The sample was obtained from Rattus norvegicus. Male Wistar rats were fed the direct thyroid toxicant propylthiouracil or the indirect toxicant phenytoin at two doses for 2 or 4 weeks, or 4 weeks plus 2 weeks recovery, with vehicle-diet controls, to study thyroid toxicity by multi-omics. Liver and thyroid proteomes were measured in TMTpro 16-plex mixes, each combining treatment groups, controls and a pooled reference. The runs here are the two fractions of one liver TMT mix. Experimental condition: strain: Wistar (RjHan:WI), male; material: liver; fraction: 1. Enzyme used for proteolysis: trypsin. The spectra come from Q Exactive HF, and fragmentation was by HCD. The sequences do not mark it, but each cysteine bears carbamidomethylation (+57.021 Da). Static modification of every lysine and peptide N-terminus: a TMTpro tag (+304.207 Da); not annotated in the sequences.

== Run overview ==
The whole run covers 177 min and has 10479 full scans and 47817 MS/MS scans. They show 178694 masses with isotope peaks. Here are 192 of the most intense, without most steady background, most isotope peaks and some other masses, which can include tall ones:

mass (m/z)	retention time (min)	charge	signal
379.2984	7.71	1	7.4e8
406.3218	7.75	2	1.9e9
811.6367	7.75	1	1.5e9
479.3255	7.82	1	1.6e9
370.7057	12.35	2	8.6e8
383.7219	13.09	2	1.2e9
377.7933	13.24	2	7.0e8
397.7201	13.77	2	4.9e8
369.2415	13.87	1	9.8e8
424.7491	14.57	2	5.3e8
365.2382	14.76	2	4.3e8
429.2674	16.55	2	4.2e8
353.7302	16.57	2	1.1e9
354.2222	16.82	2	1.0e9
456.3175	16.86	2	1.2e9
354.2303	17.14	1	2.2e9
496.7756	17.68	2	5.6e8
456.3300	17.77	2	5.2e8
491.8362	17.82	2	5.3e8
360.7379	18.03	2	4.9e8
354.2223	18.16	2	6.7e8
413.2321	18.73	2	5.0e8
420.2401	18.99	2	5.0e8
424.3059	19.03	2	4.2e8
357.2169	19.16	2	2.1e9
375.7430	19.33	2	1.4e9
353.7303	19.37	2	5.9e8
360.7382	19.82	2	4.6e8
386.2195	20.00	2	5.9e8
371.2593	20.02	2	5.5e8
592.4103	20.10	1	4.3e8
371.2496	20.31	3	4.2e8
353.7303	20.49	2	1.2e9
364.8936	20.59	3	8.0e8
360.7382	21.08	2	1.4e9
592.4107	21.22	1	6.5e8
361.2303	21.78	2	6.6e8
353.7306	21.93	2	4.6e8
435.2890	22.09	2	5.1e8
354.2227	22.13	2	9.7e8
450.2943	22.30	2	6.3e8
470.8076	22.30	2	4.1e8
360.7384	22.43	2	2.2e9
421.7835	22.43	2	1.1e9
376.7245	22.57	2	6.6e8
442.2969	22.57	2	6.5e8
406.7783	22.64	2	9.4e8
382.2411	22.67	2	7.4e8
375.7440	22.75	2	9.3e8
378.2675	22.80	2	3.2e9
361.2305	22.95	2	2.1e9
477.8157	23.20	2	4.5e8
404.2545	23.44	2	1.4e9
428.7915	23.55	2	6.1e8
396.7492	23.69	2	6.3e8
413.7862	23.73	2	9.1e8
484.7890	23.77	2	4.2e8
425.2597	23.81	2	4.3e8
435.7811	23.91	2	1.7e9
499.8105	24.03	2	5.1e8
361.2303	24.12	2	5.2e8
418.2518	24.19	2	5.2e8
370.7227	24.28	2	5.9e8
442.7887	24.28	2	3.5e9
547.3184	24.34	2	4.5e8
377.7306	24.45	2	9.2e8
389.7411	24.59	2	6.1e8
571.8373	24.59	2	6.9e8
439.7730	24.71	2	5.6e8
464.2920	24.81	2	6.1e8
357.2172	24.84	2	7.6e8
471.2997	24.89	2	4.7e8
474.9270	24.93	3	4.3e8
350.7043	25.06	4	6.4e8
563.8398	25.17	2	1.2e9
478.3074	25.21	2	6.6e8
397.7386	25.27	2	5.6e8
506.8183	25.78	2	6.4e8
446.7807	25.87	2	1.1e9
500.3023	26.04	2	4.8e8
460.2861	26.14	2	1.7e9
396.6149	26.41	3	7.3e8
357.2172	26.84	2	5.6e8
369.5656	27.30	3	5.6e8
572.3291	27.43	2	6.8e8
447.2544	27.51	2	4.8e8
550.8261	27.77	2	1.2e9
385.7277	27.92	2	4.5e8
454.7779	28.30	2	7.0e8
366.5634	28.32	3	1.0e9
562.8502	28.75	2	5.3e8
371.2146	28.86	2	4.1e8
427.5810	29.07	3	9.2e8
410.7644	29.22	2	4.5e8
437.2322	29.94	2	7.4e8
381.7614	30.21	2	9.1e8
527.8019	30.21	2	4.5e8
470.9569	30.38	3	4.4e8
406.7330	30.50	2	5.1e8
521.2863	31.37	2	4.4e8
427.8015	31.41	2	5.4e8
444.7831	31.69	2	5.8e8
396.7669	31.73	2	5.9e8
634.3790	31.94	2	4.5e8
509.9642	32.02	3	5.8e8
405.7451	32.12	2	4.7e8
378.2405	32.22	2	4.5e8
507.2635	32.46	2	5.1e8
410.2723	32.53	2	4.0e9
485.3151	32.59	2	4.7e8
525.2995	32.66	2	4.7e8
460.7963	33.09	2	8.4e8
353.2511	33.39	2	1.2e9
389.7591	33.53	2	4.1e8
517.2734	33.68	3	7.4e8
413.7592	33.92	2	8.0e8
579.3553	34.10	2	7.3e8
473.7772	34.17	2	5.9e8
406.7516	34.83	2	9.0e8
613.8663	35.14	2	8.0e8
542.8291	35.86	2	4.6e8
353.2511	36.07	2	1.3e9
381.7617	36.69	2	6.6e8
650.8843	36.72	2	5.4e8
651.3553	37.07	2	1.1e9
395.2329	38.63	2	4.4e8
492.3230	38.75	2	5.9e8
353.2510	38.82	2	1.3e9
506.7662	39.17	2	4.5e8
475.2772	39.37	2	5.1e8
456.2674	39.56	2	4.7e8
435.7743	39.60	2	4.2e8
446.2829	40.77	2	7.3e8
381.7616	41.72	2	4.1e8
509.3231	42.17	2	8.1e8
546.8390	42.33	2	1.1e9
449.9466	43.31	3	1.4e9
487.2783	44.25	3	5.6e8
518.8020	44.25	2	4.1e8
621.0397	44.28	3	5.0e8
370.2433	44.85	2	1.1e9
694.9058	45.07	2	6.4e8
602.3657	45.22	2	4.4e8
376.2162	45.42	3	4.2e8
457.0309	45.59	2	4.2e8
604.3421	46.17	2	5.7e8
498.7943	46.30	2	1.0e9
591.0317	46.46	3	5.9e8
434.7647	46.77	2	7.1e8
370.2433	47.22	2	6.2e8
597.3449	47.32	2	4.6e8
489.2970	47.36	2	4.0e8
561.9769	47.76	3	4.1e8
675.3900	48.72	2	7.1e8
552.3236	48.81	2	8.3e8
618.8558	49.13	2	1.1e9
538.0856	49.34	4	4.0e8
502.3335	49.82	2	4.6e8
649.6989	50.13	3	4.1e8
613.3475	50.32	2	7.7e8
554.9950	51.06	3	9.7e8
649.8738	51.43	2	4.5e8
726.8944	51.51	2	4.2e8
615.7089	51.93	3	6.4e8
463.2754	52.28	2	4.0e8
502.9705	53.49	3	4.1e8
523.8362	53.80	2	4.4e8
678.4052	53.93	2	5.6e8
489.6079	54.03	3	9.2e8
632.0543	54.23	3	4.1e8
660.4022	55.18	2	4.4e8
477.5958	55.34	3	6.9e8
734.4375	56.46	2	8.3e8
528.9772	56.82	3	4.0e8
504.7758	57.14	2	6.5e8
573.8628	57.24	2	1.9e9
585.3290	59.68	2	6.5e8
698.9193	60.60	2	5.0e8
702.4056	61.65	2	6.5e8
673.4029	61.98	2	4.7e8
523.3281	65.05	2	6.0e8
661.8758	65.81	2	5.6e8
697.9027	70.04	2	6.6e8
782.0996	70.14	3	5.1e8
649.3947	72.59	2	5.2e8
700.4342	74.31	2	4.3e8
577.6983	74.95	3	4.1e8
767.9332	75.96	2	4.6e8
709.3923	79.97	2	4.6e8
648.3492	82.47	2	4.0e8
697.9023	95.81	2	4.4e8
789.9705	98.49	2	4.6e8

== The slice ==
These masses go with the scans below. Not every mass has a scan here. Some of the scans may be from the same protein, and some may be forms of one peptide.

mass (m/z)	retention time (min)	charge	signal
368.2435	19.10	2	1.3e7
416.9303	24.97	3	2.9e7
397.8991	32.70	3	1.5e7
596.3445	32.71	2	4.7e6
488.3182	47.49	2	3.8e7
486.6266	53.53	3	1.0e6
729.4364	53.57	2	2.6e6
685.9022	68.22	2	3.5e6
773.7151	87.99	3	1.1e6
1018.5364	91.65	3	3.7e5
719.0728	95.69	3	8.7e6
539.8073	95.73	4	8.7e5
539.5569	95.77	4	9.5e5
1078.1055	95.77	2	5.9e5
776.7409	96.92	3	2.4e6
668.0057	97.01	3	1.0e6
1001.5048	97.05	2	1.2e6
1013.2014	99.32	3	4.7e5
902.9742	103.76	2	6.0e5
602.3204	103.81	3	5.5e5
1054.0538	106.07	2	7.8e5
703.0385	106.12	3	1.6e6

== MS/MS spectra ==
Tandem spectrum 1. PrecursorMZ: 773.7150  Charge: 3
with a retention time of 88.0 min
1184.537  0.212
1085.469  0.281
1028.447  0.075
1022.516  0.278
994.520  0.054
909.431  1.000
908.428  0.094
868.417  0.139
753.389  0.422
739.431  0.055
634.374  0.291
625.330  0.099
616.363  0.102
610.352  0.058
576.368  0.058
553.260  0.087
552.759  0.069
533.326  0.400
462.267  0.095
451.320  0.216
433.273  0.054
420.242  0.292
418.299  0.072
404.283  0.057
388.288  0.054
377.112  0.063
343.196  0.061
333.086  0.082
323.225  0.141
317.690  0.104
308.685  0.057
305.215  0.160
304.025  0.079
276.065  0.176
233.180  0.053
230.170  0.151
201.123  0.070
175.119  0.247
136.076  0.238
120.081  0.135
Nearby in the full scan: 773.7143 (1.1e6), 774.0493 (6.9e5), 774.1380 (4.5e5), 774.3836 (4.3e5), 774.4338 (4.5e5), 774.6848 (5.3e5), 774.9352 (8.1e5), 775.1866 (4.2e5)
Shortlist:
1. DITCDLIVGCDGAYSTVR [very strong]
From: Kynurenine 3-monooxygenase (Kmo, O88867)
Fragment assignments: imm(Y) at 136.08, y1 at 175.12, internal TV at 201.12, internal CD at 276.07, whole tag at 305.22, internal GCD at 333.09, internal TCD at 377.11, b1 at 420.24, y4 at 462.27, b2 at 533.33, b3-H2O at 616.36, y5 at 625.33, b3 at 634.37, y7 at 753.39, y8 at 868.42, b5 at 909.43, a6 at 994.52, b6 at 1022.52, y9 at 1028.45, y10 at 1085.47, y11 at 1184.54

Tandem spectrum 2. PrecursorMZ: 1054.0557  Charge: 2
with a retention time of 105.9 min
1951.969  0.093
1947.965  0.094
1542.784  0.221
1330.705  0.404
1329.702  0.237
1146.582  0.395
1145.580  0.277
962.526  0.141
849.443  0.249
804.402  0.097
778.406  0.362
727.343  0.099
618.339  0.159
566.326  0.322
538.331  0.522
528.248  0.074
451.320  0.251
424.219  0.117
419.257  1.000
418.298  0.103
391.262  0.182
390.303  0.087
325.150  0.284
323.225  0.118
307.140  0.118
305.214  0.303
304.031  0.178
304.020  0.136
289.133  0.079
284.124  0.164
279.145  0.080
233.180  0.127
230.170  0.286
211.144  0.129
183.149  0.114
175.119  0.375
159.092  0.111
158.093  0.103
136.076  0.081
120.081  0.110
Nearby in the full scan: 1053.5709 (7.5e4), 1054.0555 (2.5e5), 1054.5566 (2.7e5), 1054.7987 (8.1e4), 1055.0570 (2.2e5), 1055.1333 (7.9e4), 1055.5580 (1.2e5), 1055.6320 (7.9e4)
Shortlist:
1. NFPDAIPLMGEQALMR [very strong]
From: Kynurenine 3-monooxygenase (Kmo, O88867)
Fragment assignments: imm(F) at 120.08, y1-NH3 at 158.09, y1 at 175.12, internal IP-CO at 183.15, internal IP at 211.14, internal PDA at 284.12, y2-NH3 at 289.13, whole tag at 305.21, a1 at 391.26, b1 at 419.26, internal PLMGE at 528.25, a2 at 538.33, b2 at 566.33, y5 at 618.34, b4 at 778.41, y7 at 804.40, b5 at 849.44, b6 at 962.53, y10 at 1145.58, y12 at 1329.70

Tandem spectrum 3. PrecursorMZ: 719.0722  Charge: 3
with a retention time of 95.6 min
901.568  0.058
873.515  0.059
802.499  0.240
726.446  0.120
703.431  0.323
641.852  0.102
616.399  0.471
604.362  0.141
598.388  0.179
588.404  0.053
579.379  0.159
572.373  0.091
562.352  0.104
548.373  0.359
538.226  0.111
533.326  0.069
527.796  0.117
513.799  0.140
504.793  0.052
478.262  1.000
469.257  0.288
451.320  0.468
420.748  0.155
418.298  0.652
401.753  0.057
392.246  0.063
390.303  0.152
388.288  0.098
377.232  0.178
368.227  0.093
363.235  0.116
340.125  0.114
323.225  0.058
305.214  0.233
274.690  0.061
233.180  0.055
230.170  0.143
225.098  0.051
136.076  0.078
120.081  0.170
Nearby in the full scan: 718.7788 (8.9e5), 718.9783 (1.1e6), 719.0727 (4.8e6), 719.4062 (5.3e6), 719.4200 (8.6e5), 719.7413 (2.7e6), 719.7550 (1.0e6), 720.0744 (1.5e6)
Shortlist:
1. LPTHSDVLDFFQK [very strong]
From: Kynurenine 3-monooxygenase (Kmo, O88867)
Fragment assignments: imm(F) at 120.08, internal HS at 225.10, whole tag at 305.21, internal HSD at 340.13, b4-H2O(2+) at 368.23, b4(2+) at 377.23, a1 at 390.30, b1 at 418.30, b5(2+) at 420.75, y1 at 451.32, b6-H2O(2+) at 469.26, b6(2+) at 478.26, b7(2+) at 527.80, internal DFFQ at 538.23, y2-NH3 at 562.35, y2 at 579.38, a3 at 588.40, b3-H2O at 598.39, b3 at 616.40, b9(2+) at 641.85, y3 at 726.45, y4 at 873.52
Probably co-isolated: LDAVVVSTDYGLAPK/3 at m/z 719.42, with b2 at 533.33, y2 at 548.37, b3 at 604.36, b4 at 703.43, b5 at 802.50, b6 at 901.57

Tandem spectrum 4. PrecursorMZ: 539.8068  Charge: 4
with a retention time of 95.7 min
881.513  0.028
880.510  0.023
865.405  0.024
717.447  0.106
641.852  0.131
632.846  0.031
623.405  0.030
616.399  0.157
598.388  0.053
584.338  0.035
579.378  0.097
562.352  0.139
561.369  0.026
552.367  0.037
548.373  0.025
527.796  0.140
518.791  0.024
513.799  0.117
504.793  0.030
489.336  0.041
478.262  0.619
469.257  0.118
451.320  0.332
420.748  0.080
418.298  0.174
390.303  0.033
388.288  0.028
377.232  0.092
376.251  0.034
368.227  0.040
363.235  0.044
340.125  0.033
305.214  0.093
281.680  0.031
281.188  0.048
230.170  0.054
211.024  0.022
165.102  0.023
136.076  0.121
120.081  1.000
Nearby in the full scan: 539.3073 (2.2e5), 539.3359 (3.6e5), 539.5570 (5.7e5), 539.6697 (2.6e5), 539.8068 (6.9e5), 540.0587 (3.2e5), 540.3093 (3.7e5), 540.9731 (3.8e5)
Shortlist:
1. LPTHSDVLDFFQK isolated at M+1 [very strong]
From: Kynurenine 3-monooxygenase (Kmo, O88867)
Fragment assignments: imm(F) at 120.08, y2-NH3(2+) at 281.68, whole tag at 305.21, internal HSD at 340.13, b4-H2O(2+) at 368.23, b4(2+) at 377.23, a1 at 390.30, b1 at 418.30, b5(2+) at 420.75, y1 at 451.32, b6-H2O(2+) at 469.26, b6(2+) at 478.26, b7-H2O(2+) at 518.79, b7(2+) at 527.80, y2-H2O at 561.37, y2-NH3 at 562.35, y2 at 579.38, b8(2+) at 584.34, b3-H2O at 598.39, b3 at 616.40, b9-H2O(2+) at 632.85, b9(2+) at 641.85

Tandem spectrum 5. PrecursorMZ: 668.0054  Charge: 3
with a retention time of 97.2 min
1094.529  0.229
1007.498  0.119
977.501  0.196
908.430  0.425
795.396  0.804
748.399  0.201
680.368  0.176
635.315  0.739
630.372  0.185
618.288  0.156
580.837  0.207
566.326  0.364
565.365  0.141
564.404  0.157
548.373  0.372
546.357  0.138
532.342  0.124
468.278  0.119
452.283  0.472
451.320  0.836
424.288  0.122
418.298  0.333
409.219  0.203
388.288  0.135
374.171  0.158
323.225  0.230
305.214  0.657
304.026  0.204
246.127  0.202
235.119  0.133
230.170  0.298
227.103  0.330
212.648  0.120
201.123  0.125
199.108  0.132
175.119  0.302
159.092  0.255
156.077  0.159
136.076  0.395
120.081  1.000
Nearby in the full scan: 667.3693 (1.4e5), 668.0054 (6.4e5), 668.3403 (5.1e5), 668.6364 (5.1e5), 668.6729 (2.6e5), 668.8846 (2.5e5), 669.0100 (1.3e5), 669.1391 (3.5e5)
Shortlist:
1. FNNDLSVCLPEFSR [very strong]
From: Kynurenine 3-monooxygenase (Kmo, O88867)
Fragment assignments: imm(F) at 120.08, y1 at 175.12, internal PE-CO at 199.11, internal LS at 201.12, internal PE at 227.10, whole tag at 305.21, internal PEF at 374.17, y3 at 409.22, a1 at 424.29, b1 at 452.28, b2 at 566.33, y5-NH3 at 618.29, y5 at 635.32, b3 at 680.37, y6 at 748.40, b4 at 795.40, y7 at 908.43, b6-H2O at 977.50, y8 at 1007.50, y9 at 1094.53

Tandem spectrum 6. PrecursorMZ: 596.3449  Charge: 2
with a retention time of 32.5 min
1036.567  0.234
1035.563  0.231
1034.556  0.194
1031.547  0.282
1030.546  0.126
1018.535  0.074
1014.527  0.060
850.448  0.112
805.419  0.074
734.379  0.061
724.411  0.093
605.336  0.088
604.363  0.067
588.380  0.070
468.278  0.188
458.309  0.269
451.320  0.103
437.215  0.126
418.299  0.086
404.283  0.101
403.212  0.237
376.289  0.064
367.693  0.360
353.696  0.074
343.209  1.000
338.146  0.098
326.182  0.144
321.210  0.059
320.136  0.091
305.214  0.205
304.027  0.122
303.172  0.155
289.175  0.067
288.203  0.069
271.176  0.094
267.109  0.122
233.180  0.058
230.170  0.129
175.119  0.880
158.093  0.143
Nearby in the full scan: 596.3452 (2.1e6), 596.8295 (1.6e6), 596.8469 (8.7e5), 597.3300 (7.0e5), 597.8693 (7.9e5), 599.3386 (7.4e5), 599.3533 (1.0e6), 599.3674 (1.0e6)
Shortlist:
1. YHEAVLR [very strong]
From: Kynurenine 3-monooxygenase (Kmo, O88867)
Fragment assignments: y1-NH3 at 158.09, y1 at 175.12, y2-NH3 at 271.18, y2 at 288.20, whole tag at 305.21, internal HEA-H2O at 320.14, internal HEA at 338.15, b4(2+) at 403.21, internal HEAV at 437.22, y4 at 458.31, b1 at 468.28, b2 at 605.34, y6 at 724.41, b3 at 734.38, b4 at 805.42

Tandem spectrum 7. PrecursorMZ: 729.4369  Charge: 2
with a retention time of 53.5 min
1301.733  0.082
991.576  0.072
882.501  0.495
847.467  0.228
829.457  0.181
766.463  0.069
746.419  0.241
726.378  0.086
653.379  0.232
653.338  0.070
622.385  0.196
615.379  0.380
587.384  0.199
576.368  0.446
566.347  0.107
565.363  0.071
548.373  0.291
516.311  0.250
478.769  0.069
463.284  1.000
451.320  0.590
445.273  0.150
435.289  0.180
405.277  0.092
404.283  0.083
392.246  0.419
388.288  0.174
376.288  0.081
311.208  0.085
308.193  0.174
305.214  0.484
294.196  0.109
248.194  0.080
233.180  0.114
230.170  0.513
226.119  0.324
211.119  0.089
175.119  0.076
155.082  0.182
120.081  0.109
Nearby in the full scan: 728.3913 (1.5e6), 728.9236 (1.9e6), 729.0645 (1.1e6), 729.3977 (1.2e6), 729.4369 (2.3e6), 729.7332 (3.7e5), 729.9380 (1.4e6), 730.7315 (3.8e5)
Shortlist:
1. SAIPYGNK [very strong]
From: Kynurenine 3-monooxygenase (Kmo, O88867)
Fragment assignments: whole tag at 305.21, b1 at 392.25, a2 at 435.29, b2-H2O at 445.27, y1 at 451.32, b2 at 463.28, a3 at 548.37, y2 at 565.36, b3 at 576.37, y3 at 622.39, y5 at 882.50

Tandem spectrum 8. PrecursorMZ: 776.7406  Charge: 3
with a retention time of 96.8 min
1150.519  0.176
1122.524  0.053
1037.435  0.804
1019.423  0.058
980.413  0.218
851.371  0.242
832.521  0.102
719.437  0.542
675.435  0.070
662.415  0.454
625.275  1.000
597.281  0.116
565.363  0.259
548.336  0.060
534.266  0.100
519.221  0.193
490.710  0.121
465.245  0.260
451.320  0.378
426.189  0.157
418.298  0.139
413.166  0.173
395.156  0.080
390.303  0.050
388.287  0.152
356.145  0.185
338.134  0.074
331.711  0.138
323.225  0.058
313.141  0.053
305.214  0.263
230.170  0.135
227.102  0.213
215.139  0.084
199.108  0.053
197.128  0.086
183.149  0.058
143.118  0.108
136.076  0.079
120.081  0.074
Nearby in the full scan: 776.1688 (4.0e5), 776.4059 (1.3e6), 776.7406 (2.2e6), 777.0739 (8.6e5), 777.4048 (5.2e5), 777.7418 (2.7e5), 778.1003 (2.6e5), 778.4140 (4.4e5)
Shortlist:
1. CCPEEGILTMLGPNK isolated at M+1 [very strong]
From: Kynurenine 3-monooxygenase (Kmo, O88867)
Fragment assignments: internal LT-H2O at 197.13, internal PE-CO at 199.11, internal LT at 215.14, internal PE at 227.10, whole tag at 305.21, y3(2+) at 331.71, internal PEE-H2O at 338.13, internal PEE at 356.15, internal PEEG at 413.17, y1 at 451.32, b1 at 465.25, y2-NH3 at 548.34, y2 at 565.36, a2 at 597.28, b2 at 625.28, y3 at 662.42, y4 at 719.44, y5 at 832.52, b4 at 851.37, b5 at 980.41, b6-H2O at 1019.42, b6 at 1037.44, a7 at 1122.52, b7 at 1150.52

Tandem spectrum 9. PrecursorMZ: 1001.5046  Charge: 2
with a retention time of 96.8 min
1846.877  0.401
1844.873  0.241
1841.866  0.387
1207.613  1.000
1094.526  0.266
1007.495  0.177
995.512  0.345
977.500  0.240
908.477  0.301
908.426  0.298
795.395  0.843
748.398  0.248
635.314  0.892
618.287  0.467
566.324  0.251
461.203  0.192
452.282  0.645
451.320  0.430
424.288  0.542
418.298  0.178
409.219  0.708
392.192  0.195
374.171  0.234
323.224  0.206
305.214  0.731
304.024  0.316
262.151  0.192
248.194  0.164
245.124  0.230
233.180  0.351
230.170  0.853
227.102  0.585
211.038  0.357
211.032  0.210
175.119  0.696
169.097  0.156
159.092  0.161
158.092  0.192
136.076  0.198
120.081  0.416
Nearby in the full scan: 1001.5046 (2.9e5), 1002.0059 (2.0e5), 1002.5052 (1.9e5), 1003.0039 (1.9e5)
Same neutral mass as scan 5, in a different charge state and at about the same time. Shared peaks include scan 5's b4, y1, y3, y5, y6, y7, y8 and y9.
Shortlist:
1. FNNDLSVCLPEFSR [very strong]
From: Kynurenine 3-monooxygenase (Kmo, O88867)
Fragment assignments: imm(F) at 120.08, y1-NH3 at 158.09, y1 at 175.12, internal PE at 227.10, y2-NH3 at 245.12, y2 at 262.15, whole tag at 305.21, internal PEF at 374.17, y3-NH3 at 392.19, y3 at 409.22, a1 at 424.29, b1 at 452.28, internal PEFS at 461.20, b2 at 566.32, y5-NH3 at 618.29, y5 at 635.31, y6 at 748.40, b4 at 795.40, y7 at 908.43, b5 at 908.48, b6-H2O at 977.50, b6 at 995.51, y8 at 1007.50, y9 at 1094.53, y10 at 1207.61

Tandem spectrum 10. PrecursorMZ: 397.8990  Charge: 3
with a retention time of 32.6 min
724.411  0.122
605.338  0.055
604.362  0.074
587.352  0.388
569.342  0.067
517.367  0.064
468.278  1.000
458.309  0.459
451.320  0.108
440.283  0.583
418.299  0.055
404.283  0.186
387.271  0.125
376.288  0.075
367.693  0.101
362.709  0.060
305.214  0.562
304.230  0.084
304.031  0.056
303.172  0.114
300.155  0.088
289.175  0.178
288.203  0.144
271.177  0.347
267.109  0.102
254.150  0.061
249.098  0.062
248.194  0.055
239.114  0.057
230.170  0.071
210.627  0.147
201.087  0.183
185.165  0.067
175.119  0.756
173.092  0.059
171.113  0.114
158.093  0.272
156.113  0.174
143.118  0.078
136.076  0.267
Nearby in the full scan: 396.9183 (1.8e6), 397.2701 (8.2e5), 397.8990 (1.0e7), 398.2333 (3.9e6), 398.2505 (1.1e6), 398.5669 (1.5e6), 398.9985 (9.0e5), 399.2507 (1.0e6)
The same neutral mass as scan 6, at another charge and at about the same time. The peaks in common include that scan's b1, b2, y1, y2, y4 and y6.
Shortlist:
1. YHEAVLR [very strong]
From: Kynurenine 3-monooxygenase (Kmo, O88867)
Fragment assignments: imm(Y) at 136.08, internal AV-CO at 143.12, y1-NH3 at 158.09, internal AV at 171.11, internal EA-CO at 173.09, y1 at 175.12, internal EA at 201.09, internal HE-CO at 239.11, internal HE-H2O at 249.10, internal HE at 267.11, y2-NH3 at 271.18, y2 at 288.20, internal EAV at 300.16, b2(2+) at 303.17, whole tag at 305.21, y6(2+) at 362.71, b3(2+) at 367.69, y3 at 387.27, a1 at 440.28, y4 at 458.31, b1 at 468.28, y5-H2O at 569.34, y5 at 587.35, b2 at 605.34, y6 at 724.41

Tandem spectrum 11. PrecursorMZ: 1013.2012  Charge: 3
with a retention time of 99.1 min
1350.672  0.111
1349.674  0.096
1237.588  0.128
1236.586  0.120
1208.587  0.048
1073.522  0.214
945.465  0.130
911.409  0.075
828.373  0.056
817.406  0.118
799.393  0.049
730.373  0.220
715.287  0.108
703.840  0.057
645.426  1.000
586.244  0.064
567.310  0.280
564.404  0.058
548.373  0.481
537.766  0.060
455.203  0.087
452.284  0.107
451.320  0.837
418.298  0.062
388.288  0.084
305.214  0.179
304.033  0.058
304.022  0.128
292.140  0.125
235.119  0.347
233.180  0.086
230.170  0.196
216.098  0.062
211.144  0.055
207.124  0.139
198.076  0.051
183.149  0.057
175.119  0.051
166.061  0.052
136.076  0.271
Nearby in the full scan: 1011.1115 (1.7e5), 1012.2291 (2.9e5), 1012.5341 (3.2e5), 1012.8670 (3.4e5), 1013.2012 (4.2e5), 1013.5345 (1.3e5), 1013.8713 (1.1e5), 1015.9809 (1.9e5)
Shortlist:
1. FDYSQQYIPHGYMELTIPPK isolated at M+2 [very strong]
From: Kynurenine 3-monooxygenase (Kmo, O88867)
Fragment assignments: imm(Y) at 136.08, internal IP-CO at 183.15, internal PH-CO at 207.12, internal IP at 211.14, internal SQ at 216.10, internal PH at 235.12, internal PHG at 292.14, whole tag at 305.21, y1 at 451.32, b1 at 452.28, internal PHGY at 455.20, y2 at 548.37, b2 at 567.31, internal PHGYM at 586.24, y3 at 645.43, internal PHGYME at 715.29, b3 at 730.37, b4-H2O at 799.39, b4 at 817.41, b5 at 945.47, b6 at 1073.52, a7 at 1208.59, b7 at 1236.59, b7 iso1 at 1237.59, b8 at 1349.67, b8 iso1 at 1350.67

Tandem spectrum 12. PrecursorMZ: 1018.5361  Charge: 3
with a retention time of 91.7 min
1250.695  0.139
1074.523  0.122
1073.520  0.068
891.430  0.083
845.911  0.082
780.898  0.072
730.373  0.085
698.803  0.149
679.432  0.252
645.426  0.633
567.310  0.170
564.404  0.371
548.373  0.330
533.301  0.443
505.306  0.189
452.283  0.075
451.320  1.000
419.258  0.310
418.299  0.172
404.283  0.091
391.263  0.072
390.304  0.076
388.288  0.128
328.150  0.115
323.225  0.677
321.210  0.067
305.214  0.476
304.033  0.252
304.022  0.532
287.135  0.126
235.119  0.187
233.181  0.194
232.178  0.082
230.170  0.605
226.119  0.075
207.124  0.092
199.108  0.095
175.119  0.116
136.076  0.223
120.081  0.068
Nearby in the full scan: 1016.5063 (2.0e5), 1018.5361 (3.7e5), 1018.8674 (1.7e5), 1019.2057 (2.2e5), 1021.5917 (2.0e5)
Shortlist:
1. FDYSQQYIPHGYM(+15.99)ELTIPPK isolated at M+2 [moderate]
From: Kynurenine 3-monooxygenase (Kmo, O88867), if the peptide is right
Fragment assignments: imm(F) at 120.08, imm(Y) at 136.08, whole tag at 305.21, y1 at 451.32, b1 at 452.28, y2 at 548.37, b2 at 567.31, y3 at 645.43, b3 at 730.37, b6 at 1073.52, b6 iso1 at 1074.52

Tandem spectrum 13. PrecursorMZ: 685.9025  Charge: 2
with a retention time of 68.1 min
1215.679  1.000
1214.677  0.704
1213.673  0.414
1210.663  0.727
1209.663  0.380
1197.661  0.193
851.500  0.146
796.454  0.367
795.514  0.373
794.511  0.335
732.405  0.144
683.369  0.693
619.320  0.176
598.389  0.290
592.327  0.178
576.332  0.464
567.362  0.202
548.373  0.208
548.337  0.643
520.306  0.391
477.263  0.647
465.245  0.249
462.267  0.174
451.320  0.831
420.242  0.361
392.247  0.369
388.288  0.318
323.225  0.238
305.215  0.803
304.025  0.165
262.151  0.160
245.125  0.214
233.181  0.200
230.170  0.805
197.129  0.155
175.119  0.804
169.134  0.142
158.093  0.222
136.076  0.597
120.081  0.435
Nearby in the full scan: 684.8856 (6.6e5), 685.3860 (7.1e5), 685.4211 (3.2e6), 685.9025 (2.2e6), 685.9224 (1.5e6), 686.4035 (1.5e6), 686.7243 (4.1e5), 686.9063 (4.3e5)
Shortlist:
1. SQYILSISR [very strong]
From: Kynurenine 3-monooxygenase (Kmo, O88867)
Fragment assignments: imm(Y) at 136.08, y1-NH3 at 158.09, y1 at 175.12, y2-NH3 at 245.13, y2 at 262.15, whole tag at 305.22, b1 at 392.25, y4 at 462.27, b2 at 520.31, b3 at 683.37, b4 at 796.45, y7 at 851.50

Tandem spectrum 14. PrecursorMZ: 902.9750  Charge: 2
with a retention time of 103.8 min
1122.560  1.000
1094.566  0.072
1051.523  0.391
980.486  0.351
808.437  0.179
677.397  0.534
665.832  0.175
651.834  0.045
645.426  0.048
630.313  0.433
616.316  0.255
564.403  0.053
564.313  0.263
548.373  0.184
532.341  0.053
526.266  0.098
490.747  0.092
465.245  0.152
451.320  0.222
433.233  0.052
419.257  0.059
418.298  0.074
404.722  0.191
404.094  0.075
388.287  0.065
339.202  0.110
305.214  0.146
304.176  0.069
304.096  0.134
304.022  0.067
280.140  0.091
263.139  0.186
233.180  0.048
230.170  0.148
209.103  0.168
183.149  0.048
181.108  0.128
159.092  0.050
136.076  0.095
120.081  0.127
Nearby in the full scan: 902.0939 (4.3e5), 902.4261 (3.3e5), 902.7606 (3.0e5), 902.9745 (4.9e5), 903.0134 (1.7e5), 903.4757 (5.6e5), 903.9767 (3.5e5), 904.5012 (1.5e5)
Shortlist:
1. CVLMGDAAHAIVPF [very strong]
From: Kynurenine 3-monooxygenase (Kmo, O88867)
Fragment assignments: imm(F) at 120.08, internal AH-CO at 181.11, internal AH at 209.10, y2 at 263.14, internal AAH at 280.14, internal MGD at 304.10, whole tag at 305.21, b1 at 465.25, b2 at 564.31, b9(2+) at 630.31, b10(2+) at 665.83, b3 at 677.40, b4 at 808.44, b6 at 980.49, b7 at 1051.52, a8 at 1094.57, b8 at 1122.56

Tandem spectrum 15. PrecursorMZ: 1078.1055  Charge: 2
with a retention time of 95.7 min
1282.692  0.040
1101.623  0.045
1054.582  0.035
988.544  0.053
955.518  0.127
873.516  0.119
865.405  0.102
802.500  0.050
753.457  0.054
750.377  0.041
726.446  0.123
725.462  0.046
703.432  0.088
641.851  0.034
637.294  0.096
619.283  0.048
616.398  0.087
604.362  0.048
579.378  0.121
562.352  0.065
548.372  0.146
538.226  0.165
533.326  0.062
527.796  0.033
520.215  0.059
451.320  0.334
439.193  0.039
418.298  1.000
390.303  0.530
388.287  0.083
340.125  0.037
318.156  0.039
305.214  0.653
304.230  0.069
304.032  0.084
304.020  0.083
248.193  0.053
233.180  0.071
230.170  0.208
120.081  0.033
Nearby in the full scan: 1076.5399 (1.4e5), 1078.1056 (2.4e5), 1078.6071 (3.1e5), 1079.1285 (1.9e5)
The same neutral mass as scan 3, at another charge and at about the same time. The peaks in common include that scan's b1, b3, b7(2+), b9(2+), y1, y2, y3 and y4.
Shortlist:
1. LPTHSDVLDFFQK [very strong]
From: Kynurenine 3-monooxygenase (Kmo, O88867)
Fragment assignments: imm(F) at 120.08, whole tag at 305.21, internal HSD at 340.13, a1 at 390.30, b1 at 418.30, internal HSDV at 439.19, y1 at 451.32, b7(2+) at 527.80, internal DFFQ at 538.23, y2-NH3 at 562.35, y2 at 579.38, b3 at 616.40, internal PTHSDV at 637.29, b9(2+) at 641.85, a4 at 725.46, y3 at 726.45, b4 at 753.46, y4 at 873.52, b6 at 955.52, y5 at 988.54, b7 at 1054.58, y6 at 1101.62, b9 at 1282.69

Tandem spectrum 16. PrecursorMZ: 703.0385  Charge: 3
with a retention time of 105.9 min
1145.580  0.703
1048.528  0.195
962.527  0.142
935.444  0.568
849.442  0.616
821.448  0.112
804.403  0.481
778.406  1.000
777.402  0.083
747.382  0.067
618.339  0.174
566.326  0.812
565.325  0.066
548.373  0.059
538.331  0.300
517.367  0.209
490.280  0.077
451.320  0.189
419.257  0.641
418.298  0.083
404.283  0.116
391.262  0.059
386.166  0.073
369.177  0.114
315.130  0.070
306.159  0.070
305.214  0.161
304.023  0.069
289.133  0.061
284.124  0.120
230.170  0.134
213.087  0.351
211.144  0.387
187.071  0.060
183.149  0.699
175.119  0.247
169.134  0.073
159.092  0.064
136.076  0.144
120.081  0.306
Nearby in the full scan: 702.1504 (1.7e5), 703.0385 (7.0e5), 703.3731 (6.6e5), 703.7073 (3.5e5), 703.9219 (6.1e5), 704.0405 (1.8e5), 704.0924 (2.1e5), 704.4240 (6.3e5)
The same neutral mass as scan 2, at another charge and at about the same time. The peaks in common include that scan's b2, b4, b5, b6, y1, y5, y7 and y10.
Shortlist:
1. NFPDAIPLMGEQALMR [very strong]
From: Kynurenine 3-monooxygenase (Kmo, O88867)
Fragment assignments: imm(F) at 120.08, y1 at 175.12, internal IP-CO at 183.15, internal DA at 187.07, internal IP at 211.14, internal PD at 213.09, internal PDA at 284.12, y2-NH3 at 289.13, whole tag at 305.21, y2 at 306.16, internal GEQ at 315.13, internal GEQA at 386.17, a1 at 391.26, b1 at 419.26, y4 at 490.28, a2 at 538.33, b2 at 566.33, y5 at 618.34, y6 at 747.38, b4 at 778.41, y7 at 804.40, a5 at 821.45, b5 at 849.44, y8 at 935.44, b6 at 962.53, y9 at 1048.53, y10 at 1145.58

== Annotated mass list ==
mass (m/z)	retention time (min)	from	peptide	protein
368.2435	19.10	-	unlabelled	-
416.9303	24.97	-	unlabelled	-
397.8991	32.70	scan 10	YHEAVLR	Kmo
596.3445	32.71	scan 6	YHEAVLR	Kmo
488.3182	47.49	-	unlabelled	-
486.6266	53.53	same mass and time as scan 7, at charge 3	SAIPYGNK	Kmo
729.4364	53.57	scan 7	SAIPYGNK	Kmo
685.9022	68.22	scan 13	SQYILSISR	Kmo
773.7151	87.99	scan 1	DITCDLIVGCDGAYSTVR	Kmo
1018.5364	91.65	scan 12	FDYSQQYIPHGYM(+15.99)ELTIPPK isolated at M+2 (uncertain)	Kmo, if the peptide is right
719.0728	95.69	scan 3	LPTHSDVLDFFQK	Kmo
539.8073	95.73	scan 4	LPTHSDVLDFFQK isolated at M+1	Kmo
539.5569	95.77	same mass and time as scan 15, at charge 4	LPTHSDVLDFFQK	Kmo
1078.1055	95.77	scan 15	LPTHSDVLDFFQK	Kmo
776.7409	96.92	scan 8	CCPEEGILTMLGPNK isolated at M+1	Kmo
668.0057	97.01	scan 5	FNNDLSVCLPEFSR	Kmo
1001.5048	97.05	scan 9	FNNDLSVCLPEFSR	Kmo
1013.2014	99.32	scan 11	FDYSQQYIPHGYMELTIPPK isolated at M+2	Kmo
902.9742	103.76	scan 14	CVLMGDAAHAIVPF	Kmo
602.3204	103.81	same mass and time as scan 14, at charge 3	CVLMGDAAHAIVPF	Kmo
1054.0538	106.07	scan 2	NFPDAIPLMGEQALMR	Kmo
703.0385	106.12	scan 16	NFPDAIPLMGEQALMR	Kmo

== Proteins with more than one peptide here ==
- Scans 1, 2, 3, 4, 5, 6, 7, 8, 9, 10, 11, 13, 14, 15 and 16: 10 peptides of Kynurenine 3-monooxygenase (Kmo, O88867). These scans cover residues 95-111, 139-153, 157-174, 183-202, 247-275, 299-312, 334-347 and 408-414 of its 478 residues. Scan 12 may belong here too.